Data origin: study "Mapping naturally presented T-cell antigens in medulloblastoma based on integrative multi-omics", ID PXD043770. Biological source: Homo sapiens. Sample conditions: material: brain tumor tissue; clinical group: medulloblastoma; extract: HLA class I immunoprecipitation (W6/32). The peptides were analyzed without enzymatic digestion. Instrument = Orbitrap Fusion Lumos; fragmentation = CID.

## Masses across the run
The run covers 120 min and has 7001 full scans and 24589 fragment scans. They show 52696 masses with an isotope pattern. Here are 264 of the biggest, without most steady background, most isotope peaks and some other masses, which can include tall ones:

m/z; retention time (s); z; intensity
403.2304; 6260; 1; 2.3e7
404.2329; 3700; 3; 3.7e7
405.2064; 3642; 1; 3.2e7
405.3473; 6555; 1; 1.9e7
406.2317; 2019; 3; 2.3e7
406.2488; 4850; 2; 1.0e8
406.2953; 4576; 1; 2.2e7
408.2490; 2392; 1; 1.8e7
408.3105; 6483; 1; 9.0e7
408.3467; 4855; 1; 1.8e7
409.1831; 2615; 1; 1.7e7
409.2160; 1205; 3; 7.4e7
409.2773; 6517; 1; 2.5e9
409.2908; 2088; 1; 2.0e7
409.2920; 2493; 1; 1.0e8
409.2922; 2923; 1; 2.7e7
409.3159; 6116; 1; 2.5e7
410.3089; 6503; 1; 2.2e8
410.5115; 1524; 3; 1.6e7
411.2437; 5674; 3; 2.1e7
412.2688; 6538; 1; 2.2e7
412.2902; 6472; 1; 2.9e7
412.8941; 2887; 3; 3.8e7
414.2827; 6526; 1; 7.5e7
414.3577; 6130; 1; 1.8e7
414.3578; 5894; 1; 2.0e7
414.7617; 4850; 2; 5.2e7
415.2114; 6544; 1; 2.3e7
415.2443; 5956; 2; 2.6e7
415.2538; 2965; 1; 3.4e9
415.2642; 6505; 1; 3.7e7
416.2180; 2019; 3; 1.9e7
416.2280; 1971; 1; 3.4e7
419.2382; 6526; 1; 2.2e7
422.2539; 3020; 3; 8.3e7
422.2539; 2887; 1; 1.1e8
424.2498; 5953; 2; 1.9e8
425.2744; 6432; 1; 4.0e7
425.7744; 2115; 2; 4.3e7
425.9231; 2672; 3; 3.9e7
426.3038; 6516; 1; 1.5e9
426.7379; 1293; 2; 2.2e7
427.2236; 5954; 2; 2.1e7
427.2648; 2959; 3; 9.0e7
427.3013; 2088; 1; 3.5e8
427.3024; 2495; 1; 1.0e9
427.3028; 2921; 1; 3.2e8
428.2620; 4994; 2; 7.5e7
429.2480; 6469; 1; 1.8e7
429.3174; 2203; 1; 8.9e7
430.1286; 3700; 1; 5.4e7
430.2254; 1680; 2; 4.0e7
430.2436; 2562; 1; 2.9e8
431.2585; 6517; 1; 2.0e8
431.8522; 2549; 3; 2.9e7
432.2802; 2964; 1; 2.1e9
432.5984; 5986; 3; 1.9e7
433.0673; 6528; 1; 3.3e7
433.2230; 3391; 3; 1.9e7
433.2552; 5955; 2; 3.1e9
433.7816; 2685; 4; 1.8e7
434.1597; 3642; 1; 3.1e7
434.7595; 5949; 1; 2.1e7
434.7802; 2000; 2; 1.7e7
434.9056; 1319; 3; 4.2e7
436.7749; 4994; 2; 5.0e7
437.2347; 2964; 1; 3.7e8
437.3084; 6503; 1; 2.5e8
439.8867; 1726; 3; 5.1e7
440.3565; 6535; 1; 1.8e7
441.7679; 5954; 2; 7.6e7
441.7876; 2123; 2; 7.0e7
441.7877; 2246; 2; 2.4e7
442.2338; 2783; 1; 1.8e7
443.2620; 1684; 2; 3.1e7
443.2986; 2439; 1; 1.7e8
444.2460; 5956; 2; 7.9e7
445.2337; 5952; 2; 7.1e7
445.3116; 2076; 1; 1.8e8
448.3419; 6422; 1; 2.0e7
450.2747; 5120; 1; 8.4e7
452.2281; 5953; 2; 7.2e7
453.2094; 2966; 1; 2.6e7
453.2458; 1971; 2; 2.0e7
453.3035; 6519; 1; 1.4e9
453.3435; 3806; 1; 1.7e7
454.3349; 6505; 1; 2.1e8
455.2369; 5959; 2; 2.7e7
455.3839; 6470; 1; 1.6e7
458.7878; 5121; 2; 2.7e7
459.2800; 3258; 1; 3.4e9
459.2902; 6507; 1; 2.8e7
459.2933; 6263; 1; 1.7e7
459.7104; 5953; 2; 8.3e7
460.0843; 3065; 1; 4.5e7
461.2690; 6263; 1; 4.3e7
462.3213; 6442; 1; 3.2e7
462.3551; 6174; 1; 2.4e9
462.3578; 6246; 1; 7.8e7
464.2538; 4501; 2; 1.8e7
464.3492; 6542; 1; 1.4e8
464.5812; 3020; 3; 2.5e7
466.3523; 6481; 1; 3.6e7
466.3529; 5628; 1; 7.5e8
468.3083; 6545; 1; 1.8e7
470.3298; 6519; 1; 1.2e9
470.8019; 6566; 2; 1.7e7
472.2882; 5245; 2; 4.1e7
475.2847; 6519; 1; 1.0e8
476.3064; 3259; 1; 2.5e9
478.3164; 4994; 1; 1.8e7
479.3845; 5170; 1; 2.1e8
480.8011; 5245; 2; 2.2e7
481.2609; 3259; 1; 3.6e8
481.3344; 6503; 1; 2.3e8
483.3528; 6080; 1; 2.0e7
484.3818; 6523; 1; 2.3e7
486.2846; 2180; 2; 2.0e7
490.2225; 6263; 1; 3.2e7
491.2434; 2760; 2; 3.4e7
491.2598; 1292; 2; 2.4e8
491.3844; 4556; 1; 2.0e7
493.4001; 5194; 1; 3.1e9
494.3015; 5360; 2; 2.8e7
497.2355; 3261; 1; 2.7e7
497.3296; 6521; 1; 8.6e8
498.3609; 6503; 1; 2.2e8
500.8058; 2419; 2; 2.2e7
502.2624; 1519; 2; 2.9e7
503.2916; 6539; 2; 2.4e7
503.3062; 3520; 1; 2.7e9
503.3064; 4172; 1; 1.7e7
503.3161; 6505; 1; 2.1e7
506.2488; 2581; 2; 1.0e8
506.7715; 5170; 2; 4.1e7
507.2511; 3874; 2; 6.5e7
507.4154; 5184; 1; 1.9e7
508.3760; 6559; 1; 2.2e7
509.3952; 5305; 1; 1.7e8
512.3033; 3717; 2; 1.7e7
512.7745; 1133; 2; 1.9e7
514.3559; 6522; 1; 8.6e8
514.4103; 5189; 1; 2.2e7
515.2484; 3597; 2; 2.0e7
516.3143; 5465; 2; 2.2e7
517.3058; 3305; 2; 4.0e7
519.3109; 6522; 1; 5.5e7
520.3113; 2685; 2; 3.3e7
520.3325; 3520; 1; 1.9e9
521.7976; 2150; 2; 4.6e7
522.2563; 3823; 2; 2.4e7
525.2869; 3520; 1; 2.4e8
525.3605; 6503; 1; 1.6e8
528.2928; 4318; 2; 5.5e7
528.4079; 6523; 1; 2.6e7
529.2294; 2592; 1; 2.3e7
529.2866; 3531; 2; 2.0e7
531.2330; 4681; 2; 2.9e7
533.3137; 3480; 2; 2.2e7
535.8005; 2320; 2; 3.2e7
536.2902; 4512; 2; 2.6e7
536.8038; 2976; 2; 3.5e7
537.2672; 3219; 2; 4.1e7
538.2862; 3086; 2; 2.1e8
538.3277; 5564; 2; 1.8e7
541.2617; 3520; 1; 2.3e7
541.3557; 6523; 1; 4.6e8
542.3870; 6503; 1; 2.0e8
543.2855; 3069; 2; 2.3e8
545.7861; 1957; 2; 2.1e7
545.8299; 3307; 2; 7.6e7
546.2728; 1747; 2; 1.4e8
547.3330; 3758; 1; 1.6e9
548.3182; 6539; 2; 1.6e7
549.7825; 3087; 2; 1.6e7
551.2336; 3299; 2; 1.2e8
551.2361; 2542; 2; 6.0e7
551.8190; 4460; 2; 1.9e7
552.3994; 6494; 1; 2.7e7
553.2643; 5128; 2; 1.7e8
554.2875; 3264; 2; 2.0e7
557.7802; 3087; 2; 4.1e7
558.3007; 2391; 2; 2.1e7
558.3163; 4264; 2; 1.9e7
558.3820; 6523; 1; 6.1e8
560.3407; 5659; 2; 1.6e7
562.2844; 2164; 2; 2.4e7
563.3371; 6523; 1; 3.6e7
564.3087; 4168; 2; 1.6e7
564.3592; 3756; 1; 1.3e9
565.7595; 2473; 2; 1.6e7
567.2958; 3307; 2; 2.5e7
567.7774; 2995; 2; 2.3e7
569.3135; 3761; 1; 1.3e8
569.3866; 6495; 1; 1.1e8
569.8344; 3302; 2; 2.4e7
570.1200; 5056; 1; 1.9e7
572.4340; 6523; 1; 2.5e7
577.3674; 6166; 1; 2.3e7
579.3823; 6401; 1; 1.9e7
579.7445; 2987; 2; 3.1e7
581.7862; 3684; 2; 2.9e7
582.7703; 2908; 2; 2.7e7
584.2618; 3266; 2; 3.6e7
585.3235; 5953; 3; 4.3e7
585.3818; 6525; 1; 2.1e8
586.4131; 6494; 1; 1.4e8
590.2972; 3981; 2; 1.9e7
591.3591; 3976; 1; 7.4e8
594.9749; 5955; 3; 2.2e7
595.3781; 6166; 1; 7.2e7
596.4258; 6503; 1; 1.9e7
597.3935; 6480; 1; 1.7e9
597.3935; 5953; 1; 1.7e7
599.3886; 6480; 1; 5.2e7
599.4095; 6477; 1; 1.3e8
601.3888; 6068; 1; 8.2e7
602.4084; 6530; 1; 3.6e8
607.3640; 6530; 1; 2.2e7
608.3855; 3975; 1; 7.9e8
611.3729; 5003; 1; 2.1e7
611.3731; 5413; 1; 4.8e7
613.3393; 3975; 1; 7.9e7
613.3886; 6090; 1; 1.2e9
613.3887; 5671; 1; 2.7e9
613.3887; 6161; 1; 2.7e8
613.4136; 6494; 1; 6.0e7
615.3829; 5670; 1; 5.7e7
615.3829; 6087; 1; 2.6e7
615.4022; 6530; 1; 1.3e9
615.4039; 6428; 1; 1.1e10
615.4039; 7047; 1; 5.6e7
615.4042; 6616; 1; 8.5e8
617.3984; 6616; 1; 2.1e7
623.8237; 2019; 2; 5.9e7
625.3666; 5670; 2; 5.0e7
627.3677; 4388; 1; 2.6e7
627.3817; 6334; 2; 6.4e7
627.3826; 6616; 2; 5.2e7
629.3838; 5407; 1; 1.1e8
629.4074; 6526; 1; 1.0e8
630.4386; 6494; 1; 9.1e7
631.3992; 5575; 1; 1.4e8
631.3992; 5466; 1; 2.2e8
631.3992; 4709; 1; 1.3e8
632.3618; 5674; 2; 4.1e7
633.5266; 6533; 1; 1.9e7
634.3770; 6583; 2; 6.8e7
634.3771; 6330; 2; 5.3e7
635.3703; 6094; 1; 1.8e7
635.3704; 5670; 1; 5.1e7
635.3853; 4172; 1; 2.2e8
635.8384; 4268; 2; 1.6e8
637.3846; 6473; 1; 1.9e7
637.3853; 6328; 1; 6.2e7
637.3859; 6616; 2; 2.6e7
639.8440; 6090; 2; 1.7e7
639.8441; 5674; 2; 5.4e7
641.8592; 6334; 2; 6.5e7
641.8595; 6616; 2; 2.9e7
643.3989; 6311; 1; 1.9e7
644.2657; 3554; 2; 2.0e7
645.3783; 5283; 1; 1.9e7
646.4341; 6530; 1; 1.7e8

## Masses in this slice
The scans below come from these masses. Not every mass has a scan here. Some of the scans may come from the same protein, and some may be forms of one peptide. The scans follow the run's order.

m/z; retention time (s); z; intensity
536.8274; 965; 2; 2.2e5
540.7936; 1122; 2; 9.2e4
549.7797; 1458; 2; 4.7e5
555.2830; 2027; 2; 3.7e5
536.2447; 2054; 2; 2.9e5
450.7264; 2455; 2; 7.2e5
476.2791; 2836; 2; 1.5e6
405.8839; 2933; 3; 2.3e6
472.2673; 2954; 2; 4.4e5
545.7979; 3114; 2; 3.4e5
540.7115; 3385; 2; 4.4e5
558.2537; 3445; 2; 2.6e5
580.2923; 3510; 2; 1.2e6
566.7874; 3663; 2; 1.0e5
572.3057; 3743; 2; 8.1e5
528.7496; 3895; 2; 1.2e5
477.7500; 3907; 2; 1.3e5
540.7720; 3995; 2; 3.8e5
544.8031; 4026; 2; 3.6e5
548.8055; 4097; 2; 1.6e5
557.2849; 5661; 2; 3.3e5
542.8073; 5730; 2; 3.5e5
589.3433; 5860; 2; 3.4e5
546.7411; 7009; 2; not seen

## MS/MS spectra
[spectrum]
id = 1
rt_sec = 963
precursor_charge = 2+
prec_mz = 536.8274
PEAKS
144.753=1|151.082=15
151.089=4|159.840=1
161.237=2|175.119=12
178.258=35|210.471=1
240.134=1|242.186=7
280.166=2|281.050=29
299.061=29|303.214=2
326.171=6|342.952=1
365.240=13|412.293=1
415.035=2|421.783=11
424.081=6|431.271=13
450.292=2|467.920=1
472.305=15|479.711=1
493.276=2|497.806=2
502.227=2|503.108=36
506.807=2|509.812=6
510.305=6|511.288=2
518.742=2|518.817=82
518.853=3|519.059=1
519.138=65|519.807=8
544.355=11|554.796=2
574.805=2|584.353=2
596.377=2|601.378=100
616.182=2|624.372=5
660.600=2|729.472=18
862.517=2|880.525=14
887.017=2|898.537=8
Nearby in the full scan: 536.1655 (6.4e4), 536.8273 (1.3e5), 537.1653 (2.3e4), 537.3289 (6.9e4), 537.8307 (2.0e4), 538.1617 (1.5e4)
Fragment annotation:
ion	m/z
y5	601.378
y6	729.472
y8^2	472.305
b8-H2O	880.525
y6^2	365.240
y3	431.271
y1	175.119
y7^2	421.783
y4	544.355
b8	898.537
b3-H2O	326.171
b6-H2O	624.372
b5-H2O	511.288
y2	303.214
y5-NH3	584.353
int(IKGI)	412.293
Match: ETIKGIQKR
Confidence: 99%

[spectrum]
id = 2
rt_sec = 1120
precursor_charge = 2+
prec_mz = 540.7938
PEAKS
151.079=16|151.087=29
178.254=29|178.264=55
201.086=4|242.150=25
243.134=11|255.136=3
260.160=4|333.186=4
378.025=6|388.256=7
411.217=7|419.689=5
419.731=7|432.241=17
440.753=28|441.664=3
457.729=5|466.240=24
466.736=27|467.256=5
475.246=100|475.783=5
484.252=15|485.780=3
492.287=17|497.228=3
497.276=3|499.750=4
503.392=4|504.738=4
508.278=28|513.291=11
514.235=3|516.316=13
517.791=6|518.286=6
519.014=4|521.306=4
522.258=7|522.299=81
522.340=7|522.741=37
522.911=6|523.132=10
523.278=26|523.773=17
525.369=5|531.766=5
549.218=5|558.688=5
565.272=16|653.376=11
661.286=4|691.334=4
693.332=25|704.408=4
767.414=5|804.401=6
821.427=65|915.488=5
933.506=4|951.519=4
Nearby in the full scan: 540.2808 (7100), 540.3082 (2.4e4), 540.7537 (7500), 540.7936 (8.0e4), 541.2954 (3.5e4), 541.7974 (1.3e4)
Fragment annotation:
ion	m/z
b8^2	475.246
b7	821.427
y7^2	440.753
b8-NH3^2	466.736
y2-H2O	242.150
b6	693.332
b8-H2O^2	466.240
y7-NH3^2	432.241
b5	565.272
y4	516.316
y2-NH3	243.134
y5	653.376
y3	388.256
b7^2	411.217
b7-NH3	804.401
y6	767.414
y2	260.160
b2	201.086
Match: AELNHQKQL
Confidence: 99%

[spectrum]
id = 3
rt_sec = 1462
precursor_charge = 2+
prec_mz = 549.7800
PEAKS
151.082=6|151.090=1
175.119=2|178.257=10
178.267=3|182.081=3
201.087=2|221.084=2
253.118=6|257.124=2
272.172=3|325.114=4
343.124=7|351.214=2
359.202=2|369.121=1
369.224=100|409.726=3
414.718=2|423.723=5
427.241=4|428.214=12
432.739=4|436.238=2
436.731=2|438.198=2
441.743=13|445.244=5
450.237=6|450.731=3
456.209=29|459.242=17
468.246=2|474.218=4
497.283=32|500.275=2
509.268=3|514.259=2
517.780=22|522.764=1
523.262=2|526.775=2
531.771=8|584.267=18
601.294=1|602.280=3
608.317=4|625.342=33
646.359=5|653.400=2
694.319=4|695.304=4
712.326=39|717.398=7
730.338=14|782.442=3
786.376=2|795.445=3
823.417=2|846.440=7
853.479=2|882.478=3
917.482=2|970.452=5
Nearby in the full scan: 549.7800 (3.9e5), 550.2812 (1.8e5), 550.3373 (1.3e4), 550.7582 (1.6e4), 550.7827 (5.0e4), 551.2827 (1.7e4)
Fragment annotation:
ion	m/z
y3	369.224
b7-H2O	712.326
y5	625.342
y4	497.283
b5-H2O	456.209
b6-H2O	584.267
b7	730.338
y8^2	441.743
b4-H2O	343.124
y5-NH3	608.317
y8-H2O^2	432.739
b5	474.218
y2	272.172
b6	602.280
y7	795.445
y8	882.478
int(QQ)	257.124
y3-H2O	351.214
y1	175.119
Match: ESSGLQQPPR
Confidence: 99%
Probably mixed in: KM(+15.99)KEIAEAY (2+), giving y1 182.081, y2 253.118, b5 646.359, b6 717.398, y7 823.417, b7 846.440, b8 917.482, y8 970.452

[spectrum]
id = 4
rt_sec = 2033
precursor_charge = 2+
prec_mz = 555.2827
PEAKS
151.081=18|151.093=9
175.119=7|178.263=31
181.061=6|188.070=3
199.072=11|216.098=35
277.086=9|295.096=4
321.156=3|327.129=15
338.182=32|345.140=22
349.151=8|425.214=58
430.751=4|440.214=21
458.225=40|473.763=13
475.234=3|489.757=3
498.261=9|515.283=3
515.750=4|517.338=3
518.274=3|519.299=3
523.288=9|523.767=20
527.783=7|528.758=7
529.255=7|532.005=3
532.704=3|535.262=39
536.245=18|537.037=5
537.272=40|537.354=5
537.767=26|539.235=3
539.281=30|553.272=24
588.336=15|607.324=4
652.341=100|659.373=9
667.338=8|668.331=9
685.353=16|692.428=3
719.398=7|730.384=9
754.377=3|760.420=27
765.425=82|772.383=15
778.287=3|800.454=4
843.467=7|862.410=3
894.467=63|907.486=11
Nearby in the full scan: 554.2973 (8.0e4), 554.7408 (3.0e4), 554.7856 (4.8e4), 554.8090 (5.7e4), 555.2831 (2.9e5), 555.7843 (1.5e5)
Fragment annotation:
ion	m/z
y5	652.341
y6	765.425
y7	894.467
y3	425.214
b4	458.225
y4-H2O	535.262
b2	216.098
y2	338.182
b5-H2O	539.281
y4	553.272
b3	345.140
b4-H2O	440.214
y4-NH3	536.245
b6	685.353
b3-H2O	327.129
b7	772.383
b2-NH3	199.072
b6-NH3	668.331
y8^2	498.261
b6-H2O	667.338
y1	175.119
b7-H2O	754.377
y2-NH3	321.156
Match: NTELVQSYR
Confidence: 99%

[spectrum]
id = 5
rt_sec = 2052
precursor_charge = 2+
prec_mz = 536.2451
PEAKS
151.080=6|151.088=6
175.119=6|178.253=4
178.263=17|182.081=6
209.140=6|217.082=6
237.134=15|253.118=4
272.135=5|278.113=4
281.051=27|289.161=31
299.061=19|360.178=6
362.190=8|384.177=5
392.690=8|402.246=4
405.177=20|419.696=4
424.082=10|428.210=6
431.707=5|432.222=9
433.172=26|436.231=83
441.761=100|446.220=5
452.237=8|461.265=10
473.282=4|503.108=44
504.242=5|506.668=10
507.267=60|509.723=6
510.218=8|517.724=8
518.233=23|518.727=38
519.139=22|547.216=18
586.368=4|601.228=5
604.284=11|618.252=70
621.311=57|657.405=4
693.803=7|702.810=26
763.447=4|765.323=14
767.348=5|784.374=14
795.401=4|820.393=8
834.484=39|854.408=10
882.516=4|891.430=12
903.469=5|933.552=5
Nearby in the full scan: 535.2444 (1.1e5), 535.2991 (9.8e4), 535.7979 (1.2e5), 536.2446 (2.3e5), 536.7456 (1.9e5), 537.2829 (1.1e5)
Fragment annotation:
ion	m/z
y3	436.231
b6-H2O	618.252
y4	507.267
y5	621.311
y2	289.161
b4-H2O	433.172
b5-H2O	547.216
y6	784.374
b7-H2O	765.323
y5-NH3	604.284
y6^2	392.690
y7^2	428.210
y1	175.119
b2	217.082
y6-NH3^2	384.177
y6-NH3	767.348
y2-NH3	272.135
y7-NH3^2	419.696
int(YN)	278.113
Match: ESAYNAFNR
Confidence: 99%

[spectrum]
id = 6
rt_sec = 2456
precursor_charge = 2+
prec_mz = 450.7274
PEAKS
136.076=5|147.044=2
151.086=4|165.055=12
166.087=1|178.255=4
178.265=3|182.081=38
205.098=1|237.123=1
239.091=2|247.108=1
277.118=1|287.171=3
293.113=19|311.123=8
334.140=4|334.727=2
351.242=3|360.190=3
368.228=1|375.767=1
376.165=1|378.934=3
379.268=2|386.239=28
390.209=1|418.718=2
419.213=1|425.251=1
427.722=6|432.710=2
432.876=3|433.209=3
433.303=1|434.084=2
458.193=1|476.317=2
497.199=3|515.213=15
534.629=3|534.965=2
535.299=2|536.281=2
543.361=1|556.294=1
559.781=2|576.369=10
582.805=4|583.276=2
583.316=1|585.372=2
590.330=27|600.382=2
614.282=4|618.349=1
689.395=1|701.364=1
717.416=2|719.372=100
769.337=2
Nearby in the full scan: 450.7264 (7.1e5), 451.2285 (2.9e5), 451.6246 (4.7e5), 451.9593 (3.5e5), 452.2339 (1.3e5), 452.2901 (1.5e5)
Fragment annotation:
ion	m/z
b7	719.372
y1	182.081
b4	386.239
b6	590.330
y2-H2O	293.113
y4	515.213
y2	311.123
immonium Y	136.076
y5	614.282
int(GFE)	334.140
b7^2	360.190
int(VGFE)	433.209
y4-H2O	497.199
b3	287.171
b5-H2O	425.251
y3	458.193
int(GF)	205.098
int(FE)	277.118
b4-H2O	368.228
b7-H2O	701.364
Match: KSAVGFEY
Confidence: 99%

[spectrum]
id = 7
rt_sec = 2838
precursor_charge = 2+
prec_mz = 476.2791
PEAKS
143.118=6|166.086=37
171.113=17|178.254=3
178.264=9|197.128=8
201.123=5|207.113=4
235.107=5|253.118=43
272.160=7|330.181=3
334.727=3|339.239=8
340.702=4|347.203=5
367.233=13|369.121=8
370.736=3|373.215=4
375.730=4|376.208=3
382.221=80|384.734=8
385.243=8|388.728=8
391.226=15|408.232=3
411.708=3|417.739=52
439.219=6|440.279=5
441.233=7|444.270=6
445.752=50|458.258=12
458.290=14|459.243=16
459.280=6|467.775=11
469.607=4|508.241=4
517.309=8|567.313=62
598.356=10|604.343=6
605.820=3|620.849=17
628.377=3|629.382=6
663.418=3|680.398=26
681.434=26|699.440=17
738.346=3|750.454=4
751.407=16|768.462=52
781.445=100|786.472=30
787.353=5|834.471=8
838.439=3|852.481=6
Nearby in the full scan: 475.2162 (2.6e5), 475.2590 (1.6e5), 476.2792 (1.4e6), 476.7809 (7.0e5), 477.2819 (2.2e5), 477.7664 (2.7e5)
Fragment annotation:
ion	m/z
y7	781.445
y7-H2O^2	382.221
y5	567.313
y8-H2O^2	417.739
b8-H2O	768.462
y2	253.118
y1	166.086
b8	786.472
b7-H2O	681.434
y6	680.398
b2	171.113
b7	699.440
y7^2	391.226
b4-H2O	367.233
y8-H2O	834.471
b8-H2O^2	384.734
b4	385.243
b3	272.160
y4	439.219
y8	852.481
a2	143.118
y2-H2O	235.107
y6^2	340.702
Match: VATIKSVSF
Confidence: 99%
Probably mixed in: ISFSGIATR (2+), giving b2 201.123, y3 347.203, y5 517.309, y6 604.343, y7 751.407, y8 838.439

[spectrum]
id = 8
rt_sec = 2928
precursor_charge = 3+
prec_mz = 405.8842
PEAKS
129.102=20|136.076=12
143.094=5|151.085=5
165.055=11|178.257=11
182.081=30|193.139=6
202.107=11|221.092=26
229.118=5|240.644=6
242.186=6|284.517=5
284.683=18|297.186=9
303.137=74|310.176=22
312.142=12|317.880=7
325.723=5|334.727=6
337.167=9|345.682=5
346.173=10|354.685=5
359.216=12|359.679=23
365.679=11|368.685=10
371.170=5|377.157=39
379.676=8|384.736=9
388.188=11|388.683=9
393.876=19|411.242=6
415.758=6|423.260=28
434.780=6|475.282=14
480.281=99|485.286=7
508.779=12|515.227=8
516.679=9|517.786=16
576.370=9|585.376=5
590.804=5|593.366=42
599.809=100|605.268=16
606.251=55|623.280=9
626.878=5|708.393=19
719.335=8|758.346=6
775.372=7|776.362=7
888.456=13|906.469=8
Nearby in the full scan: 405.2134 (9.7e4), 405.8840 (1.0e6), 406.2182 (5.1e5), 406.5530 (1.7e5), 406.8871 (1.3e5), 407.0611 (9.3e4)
Fragment annotation:
ion	m/z
y4	480.281
b5-H2O^2	303.137
b5-NH3	606.251
y5	593.366
b3-H2O	377.157
y1	182.081
y3	423.260
b6-H2O^2	359.679
y2	310.176
y6	708.393
b9^2	517.786
b5-H2O	605.268
b8-H2O	888.456
b9-H2O^2	508.779
immonium Y	136.076
b5^2	312.142
b7-H2O^2	388.188
b6^2	368.685
y5^2	297.186
b7-NH3^2	388.683
b5	623.280
b6-NH3	719.335
b8	906.469
b7-H2O	775.372
b7-NH3	776.362
y7^2	411.242
int(IK)	242.186
y4^2	240.644
int(ID)	229.118
Match: QEHIDLGIKY
Confidence: 99%

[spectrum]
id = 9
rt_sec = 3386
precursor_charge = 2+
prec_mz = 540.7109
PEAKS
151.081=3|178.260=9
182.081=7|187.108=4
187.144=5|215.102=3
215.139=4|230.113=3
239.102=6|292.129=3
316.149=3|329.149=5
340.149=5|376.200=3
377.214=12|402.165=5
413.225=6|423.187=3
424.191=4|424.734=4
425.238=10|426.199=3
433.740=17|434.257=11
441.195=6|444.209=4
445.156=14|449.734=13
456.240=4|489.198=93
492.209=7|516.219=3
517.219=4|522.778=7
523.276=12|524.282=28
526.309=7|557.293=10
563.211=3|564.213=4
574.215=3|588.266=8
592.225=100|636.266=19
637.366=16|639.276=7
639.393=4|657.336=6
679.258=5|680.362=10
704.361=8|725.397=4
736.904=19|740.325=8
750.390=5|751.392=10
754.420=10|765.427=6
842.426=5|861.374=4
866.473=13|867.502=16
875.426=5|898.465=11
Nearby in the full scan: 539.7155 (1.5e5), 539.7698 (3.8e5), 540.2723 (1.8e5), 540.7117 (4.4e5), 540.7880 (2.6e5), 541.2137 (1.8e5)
Fragment annotation:
ion	m/z
b5	592.225
y4	489.198
y5	636.266
b4	445.156
y1	182.081
y2	239.102
b6	679.258
y3	402.165
b5-H2O	574.215
Match: GEEEFSYGY
Confidence: 99%
Probably mixed in: TIIDIITHR (2+), giving b2 215.139, y3 413.225, y4 526.309, y5 639.393, y6 754.420, y7 867.502

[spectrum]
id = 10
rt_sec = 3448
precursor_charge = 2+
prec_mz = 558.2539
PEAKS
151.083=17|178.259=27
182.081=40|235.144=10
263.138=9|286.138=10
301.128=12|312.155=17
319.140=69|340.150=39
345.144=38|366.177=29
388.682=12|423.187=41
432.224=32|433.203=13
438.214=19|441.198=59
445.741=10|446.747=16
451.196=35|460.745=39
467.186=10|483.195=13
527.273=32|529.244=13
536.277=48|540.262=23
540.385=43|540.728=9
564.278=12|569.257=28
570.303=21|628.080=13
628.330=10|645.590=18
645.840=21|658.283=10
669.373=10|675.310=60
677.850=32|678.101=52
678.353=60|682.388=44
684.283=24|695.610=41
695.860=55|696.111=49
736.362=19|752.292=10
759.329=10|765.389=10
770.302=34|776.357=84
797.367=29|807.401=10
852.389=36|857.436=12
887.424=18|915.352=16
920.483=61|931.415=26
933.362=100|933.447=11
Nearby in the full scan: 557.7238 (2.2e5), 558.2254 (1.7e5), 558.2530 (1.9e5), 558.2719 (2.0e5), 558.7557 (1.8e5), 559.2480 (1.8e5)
Fragment annotation:
ion	m/z
y6	776.357
y2	319.140
y5	675.310
b4	441.198
b4-H2O	423.187
y1	182.081
b3	340.150
y3	432.224
int(DLH)	366.177
b7	797.367
b5	569.257
b6	684.283
y7^2	438.214
a3	312.155
y4-H2O	529.244
y6^2	388.682
y2-H2O	301.128
y6-NH3	759.329
y5-NH3	658.283
Match: (-17.03)-QEVTQDLHY
Confidence: 99%

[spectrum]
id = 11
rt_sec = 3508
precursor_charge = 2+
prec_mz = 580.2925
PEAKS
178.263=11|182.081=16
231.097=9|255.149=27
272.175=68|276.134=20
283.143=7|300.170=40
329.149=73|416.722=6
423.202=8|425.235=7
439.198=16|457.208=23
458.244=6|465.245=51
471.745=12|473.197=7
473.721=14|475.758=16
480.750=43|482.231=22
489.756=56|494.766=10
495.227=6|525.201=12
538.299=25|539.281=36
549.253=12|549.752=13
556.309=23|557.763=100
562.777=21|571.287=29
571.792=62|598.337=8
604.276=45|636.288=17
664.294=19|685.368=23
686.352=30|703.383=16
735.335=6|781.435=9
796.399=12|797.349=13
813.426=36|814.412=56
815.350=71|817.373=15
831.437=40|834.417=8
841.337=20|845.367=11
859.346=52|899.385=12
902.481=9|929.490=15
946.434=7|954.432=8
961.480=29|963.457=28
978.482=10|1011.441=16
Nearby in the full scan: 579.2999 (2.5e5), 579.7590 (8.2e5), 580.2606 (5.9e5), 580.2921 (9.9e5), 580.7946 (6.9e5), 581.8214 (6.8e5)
Fragment annotation:
ion	m/z
y2	329.149
b7-NH3	814.412
b8^2	489.756
y4	604.276
b8-H2O^2	480.750
b7	831.437
b5-NH3	539.281
b7-H2O	813.426
b6-NH3	686.352
parent-H2O^2	571.287
b8-NH3	961.480
b5-H2O	538.299
b5	556.309
b6-H2O	685.368
y3	457.208
y1	182.081
y3-H2O	439.198
b6	703.383
y7	902.481
int(FQF)	423.202
Match: QEKAVFQFY
Confidence: 99%

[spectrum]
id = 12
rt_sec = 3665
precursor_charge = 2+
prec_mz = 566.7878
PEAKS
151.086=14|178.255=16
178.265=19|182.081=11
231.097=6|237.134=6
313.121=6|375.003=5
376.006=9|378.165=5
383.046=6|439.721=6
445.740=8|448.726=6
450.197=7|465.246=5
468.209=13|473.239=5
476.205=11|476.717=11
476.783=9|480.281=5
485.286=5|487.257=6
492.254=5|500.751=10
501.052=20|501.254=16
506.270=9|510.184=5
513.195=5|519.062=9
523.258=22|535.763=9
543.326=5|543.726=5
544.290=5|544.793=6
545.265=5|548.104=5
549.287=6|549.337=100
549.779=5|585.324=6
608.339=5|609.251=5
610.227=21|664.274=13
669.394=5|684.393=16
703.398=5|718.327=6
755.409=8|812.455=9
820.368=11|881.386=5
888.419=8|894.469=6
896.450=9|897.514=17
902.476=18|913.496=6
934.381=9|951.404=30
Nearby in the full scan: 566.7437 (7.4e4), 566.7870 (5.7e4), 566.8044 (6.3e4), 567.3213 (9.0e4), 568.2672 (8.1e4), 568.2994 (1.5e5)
Fragment annotation:
ion	m/z
y7	902.476
y1	182.081
y6	755.409
b2	231.097
b7	894.469
b3	378.165
y5	608.339
y4	480.281
Match: TEFFQKLGY
Confidence: 90%
Probably mixed in: NYGM(+15.99)QPLMY (2+), giving y2 313.121, y4 523.258, b5 610.227, b7 820.368, b8 951.404

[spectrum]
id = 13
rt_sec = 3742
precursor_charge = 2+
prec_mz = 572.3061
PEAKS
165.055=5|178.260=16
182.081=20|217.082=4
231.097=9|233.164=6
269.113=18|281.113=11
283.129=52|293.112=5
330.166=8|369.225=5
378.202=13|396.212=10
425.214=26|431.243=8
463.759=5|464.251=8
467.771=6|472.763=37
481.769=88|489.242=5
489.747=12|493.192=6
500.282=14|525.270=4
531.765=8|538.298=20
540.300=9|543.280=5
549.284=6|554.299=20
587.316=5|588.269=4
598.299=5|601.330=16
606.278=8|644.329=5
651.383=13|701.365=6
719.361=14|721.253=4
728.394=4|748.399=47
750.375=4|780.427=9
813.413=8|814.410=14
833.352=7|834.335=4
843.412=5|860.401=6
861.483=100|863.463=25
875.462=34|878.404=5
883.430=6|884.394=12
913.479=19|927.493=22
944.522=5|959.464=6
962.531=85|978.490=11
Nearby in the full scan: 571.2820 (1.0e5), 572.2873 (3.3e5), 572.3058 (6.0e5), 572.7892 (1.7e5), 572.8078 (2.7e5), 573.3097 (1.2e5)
Fragment annotation:
ion	m/z
b7	861.483
b8^2	481.769
b8	962.531
y2	283.129
b6	748.399
b8-H2O^2	472.763
y1	182.081
b5	601.330
b4	500.282
y3-H2O	378.202
y3	396.212
int(ET)	231.097
b7^2	431.243
y4	543.280
y5	644.329
b8-H2O	944.522
y4-H2O	525.270
Match: RTLETFLTY
Confidence: 99%
Probably mixed in: SEFELLRSY (2+), giving b2 217.082, y2 269.113, y3 425.214, b4 493.192, y4 538.298, b5 606.278, y5 651.383, b6 719.361, y6 780.427, b7 875.462, y7 927.493

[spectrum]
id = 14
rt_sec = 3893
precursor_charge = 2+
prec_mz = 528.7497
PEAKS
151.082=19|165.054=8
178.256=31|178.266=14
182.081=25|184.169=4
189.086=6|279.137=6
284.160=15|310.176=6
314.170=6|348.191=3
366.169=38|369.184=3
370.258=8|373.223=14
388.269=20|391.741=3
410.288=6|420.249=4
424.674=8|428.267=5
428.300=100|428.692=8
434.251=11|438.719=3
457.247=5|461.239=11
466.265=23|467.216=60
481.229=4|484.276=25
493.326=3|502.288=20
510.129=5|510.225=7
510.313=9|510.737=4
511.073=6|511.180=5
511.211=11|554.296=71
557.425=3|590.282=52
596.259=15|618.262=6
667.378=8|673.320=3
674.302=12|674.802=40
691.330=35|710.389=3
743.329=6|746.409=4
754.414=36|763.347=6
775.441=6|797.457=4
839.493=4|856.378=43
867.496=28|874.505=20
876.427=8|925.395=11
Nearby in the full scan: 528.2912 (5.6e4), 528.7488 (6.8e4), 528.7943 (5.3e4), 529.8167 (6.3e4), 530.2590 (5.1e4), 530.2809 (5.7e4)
Fragment annotation:
ion	m/z
y4	467.216
b5	590.282
y3	366.169
b6	691.330
y5	596.259
b4	461.239
b8	925.395
y6	743.329
b3	314.170
y2	279.137
b6-H2O	673.320
Match: AEIFETSM(+15.99)L
Confidence: 99%
Probably mixed in: STISLPFKY (2+), giving y1 182.081, b2 189.086, y2 310.176, y3 457.247, b5 502.288, y4 554.296, y5 667.378, b7 746.409, y6 754.414, y7 867.496, b8 874.505

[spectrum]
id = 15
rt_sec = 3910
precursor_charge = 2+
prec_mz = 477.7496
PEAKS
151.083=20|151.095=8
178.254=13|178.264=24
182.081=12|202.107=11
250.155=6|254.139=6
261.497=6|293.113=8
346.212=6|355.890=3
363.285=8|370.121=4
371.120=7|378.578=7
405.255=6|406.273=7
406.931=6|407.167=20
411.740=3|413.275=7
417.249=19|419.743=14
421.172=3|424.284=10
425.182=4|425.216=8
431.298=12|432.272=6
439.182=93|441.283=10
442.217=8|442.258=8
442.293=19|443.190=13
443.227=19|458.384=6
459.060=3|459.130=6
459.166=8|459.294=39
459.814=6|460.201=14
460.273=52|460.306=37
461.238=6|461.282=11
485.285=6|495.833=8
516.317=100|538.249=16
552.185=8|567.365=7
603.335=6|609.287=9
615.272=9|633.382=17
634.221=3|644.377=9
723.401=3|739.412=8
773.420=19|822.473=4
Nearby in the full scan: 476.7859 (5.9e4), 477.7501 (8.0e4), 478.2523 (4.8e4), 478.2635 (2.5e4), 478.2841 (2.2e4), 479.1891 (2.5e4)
Fragment annotation:
ion	m/z
b5	516.317
y4	439.182
b8	773.420
b4	417.249
y5	538.249
y1	182.081
y6	609.287
b7	644.377
y2-H2O	293.113
b3	346.212
y4-H2O	421.172
Match: FVVAVGAEY
Confidence: 99%

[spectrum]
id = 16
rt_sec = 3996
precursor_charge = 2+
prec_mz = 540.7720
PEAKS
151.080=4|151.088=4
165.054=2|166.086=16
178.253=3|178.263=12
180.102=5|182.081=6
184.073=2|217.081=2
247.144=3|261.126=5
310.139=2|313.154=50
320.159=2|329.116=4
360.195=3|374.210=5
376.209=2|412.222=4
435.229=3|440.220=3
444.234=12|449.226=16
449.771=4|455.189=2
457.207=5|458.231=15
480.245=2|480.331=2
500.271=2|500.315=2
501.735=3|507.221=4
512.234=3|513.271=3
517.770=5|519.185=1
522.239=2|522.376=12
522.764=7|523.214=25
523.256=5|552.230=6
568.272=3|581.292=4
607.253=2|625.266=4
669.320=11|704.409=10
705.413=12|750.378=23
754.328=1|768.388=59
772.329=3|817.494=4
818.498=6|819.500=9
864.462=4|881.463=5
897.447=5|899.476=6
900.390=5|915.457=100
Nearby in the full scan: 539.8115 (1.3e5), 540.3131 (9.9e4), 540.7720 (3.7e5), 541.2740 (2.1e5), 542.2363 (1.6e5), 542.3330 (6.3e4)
Fragment annotation:
ion	m/z
b8	915.457
b7	768.388
y2	313.154
b7-H2O	750.378
y1	166.086
b8-H2O^2	449.226
b8^2	458.231
b6	669.320
b8-H2O	897.447
y3	412.222
y7	864.462
b5	568.272
int(VF)	247.144
y4	513.271
b4	455.189
b2	217.081
Match: SETHLTVFF
Confidence: 98%

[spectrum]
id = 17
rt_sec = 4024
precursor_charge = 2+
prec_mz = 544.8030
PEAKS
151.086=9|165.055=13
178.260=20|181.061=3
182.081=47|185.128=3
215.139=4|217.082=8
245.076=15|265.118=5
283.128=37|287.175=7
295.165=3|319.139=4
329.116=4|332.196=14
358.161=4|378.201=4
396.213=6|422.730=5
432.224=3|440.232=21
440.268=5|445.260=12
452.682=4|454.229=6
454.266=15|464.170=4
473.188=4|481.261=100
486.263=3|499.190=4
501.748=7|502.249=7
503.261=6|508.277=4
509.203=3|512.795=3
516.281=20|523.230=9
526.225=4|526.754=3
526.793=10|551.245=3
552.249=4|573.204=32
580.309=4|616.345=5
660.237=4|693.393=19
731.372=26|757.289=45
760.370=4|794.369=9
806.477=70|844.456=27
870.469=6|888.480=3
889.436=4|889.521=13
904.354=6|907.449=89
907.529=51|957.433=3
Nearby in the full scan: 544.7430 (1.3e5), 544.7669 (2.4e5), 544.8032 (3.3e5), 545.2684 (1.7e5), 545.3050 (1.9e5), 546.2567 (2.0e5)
Fragment annotation:
ion	m/z
b7	806.477
b8	907.529
y1	182.081
y2	283.128
b6	693.393
b8^2	454.266
b8-H2O	889.521
b8-H2O^2	445.260
y3	396.213
y7-H2O	870.469
y2-H2O	265.118
b5	580.309
y3-H2O	378.201
y7	888.480
y8-H2O^2	486.263
Match: VTLHELLTY
Confidence: 99%
Probably mixed in: DEIDLHALY (2+), giving b2 245.076, y2 295.165, b3 358.161, b4 473.188, y4 503.261, y5 616.345, y6 731.372, b7 794.369, y7 844.456, b8 907.449

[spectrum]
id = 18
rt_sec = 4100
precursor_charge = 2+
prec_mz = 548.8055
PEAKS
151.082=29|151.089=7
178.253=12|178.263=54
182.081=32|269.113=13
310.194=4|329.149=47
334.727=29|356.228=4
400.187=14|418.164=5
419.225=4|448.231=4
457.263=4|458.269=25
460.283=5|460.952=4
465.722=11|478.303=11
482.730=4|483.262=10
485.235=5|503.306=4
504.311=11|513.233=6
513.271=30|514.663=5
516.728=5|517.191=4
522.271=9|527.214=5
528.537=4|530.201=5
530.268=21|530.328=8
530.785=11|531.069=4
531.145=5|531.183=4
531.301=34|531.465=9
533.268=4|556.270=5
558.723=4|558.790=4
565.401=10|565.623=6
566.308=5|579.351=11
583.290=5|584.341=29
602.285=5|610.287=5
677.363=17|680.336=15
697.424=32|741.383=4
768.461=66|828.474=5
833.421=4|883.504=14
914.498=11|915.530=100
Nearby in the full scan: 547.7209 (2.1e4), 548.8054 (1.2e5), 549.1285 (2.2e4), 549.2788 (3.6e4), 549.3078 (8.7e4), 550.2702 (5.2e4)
Fragment annotation:
ion	m/z
b8	915.530
b7	768.461
y2	329.149
y1	182.081
b6	697.424
y4	513.271
b5	584.341
b8^2	458.269
y3	400.187
y6	741.383
b3	356.228
Match: KVQDILAFY
Confidence: 99%

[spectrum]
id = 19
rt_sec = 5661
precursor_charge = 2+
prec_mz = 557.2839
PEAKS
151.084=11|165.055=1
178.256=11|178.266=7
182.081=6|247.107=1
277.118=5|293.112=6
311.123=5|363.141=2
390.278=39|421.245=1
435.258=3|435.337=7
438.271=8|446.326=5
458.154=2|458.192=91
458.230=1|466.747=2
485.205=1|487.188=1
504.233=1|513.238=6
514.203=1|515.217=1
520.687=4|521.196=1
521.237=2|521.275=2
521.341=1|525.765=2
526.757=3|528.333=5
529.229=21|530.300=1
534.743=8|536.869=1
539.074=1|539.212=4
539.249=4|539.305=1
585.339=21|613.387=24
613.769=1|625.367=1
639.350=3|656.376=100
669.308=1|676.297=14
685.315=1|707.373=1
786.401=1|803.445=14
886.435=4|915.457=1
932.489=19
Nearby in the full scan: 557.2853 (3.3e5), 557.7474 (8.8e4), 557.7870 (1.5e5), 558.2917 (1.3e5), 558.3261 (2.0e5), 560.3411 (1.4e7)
Fragment annotation:
ion	m/z
b6	656.376
y3	458.192
y4	529.229
b5	585.339
b8	932.489
y5	676.297
b7	803.445
b4	438.271
y2-H2O	293.112
y1	182.081
int(FE)	277.118
y2	311.123
y7	886.435
b6-NH3	639.350
b4-NH3	421.245
b8-NH3	915.457
Match: NLPLFAFEY
Confidence: 99%

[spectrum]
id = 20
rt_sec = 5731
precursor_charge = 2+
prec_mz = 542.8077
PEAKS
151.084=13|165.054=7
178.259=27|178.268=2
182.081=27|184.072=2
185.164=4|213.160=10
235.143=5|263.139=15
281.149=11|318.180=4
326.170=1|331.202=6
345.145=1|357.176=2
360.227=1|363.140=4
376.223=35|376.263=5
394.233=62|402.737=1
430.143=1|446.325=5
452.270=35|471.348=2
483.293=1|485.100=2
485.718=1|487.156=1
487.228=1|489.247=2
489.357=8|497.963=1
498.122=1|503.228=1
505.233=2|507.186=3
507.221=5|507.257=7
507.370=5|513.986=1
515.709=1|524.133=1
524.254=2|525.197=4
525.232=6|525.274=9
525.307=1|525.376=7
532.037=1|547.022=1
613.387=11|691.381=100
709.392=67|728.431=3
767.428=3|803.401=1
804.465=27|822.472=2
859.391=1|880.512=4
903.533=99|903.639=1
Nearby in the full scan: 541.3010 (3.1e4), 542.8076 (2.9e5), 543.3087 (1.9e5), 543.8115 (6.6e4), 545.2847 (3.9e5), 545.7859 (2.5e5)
Fragment annotation:
ion	m/z
b6	691.381
b8	903.533
y6	709.392
y3	394.233
b3	376.223
y1	182.081
b7	804.465
b2	263.139
y2	281.149
int(VI)	213.160
a2	235.143
int(VI-CO)	185.164
y7	822.472
int(FLV)	360.227
Match: YVIPAFLVY
Confidence: 98%
Probably mixed in: NEIPSLILW (2+), giving y2 318.180, b3 357.176, y6 728.431, b7 767.428, b8 880.512

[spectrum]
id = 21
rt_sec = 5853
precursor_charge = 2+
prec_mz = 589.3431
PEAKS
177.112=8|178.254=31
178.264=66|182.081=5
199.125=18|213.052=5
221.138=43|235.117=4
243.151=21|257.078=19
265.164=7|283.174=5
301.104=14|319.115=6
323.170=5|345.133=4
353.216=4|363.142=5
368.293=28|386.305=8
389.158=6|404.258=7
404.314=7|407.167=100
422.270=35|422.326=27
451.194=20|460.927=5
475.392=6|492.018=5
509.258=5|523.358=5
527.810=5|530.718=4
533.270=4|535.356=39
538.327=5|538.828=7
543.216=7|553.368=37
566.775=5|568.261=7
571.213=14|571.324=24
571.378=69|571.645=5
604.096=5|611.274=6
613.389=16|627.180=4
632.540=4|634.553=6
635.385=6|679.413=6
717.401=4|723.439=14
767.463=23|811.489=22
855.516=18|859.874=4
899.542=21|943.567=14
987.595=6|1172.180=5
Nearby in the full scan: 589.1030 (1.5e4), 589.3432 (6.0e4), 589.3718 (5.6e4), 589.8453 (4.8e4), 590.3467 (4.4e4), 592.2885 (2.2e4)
Fragment annotation: nothing assigned
Match: no peptide assigned

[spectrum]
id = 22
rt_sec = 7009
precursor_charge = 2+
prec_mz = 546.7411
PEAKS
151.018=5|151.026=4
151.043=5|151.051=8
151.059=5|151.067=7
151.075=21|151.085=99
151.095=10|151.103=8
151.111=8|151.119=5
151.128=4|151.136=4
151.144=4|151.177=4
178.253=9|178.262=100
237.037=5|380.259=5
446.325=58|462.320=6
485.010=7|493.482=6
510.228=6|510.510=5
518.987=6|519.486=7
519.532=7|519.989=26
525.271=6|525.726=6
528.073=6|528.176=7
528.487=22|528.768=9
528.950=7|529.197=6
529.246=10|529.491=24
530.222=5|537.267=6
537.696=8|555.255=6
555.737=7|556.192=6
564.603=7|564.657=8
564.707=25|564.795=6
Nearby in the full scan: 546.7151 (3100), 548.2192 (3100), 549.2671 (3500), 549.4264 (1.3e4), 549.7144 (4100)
Fragment annotation: nothing assigned
Match: none found

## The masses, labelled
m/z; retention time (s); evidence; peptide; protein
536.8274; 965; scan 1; ETIKGIQKR; ITM2B
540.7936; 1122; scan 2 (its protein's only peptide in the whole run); AELNHQKQL; PSAP (rests on one peptide)
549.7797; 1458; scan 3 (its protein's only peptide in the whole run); ESSGLQQPPR; NPAS2 (rests on one peptide)
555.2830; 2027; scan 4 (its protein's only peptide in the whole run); NTELVQSYR; NDRG4 (rests on one peptide)
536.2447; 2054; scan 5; ESAYNAFNR; VPS28
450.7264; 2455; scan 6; KSAVGFEY; CTTN
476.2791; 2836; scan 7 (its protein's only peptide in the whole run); VATIKSVSF; PSEN1 (rests on one peptide)
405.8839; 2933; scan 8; QEHIDLGIKY; RPL11
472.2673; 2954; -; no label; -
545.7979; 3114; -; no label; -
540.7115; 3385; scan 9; GEEEFSYGY; HNRNPU
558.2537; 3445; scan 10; (-17.03)-QEVTQDLHY; SEPTIN2
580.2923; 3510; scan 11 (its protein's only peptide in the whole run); QEKAVFQFY; DUSP23 (rests on one peptide)
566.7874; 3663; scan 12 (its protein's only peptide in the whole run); TEFFQKLGY; FAM47E (rests on one peptide)
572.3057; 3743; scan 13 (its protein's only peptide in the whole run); RTLETFLTY; RASGRF1 (rests on one peptide)
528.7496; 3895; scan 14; AEIFETSM(+15.99)L; JAK1
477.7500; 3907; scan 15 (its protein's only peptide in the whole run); FVVAVGAEY; NDUFB3 (rests on one peptide)
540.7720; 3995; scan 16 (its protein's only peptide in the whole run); SETHLTVFF; MINDY3 (rests on one peptide)
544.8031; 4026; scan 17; VTLHELLTY; JAK1
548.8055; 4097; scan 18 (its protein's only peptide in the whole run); KVQDILAFY; CLEC18A (or a close relative) (rests on one peptide)
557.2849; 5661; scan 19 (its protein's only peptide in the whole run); NLPLFAFEY; MTMR2 (rests on one peptide)
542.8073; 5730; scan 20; YVIPAFLVY; TMEM104
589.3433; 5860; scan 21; no label; -
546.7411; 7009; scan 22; no label; -

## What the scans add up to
- Scans 14 and 17: 2 peptides of Tyrosine-protein kinase JAK1 (JAK1, P23458). These scans cover residues 283-291 and 1069-1077 of its 1154 residues.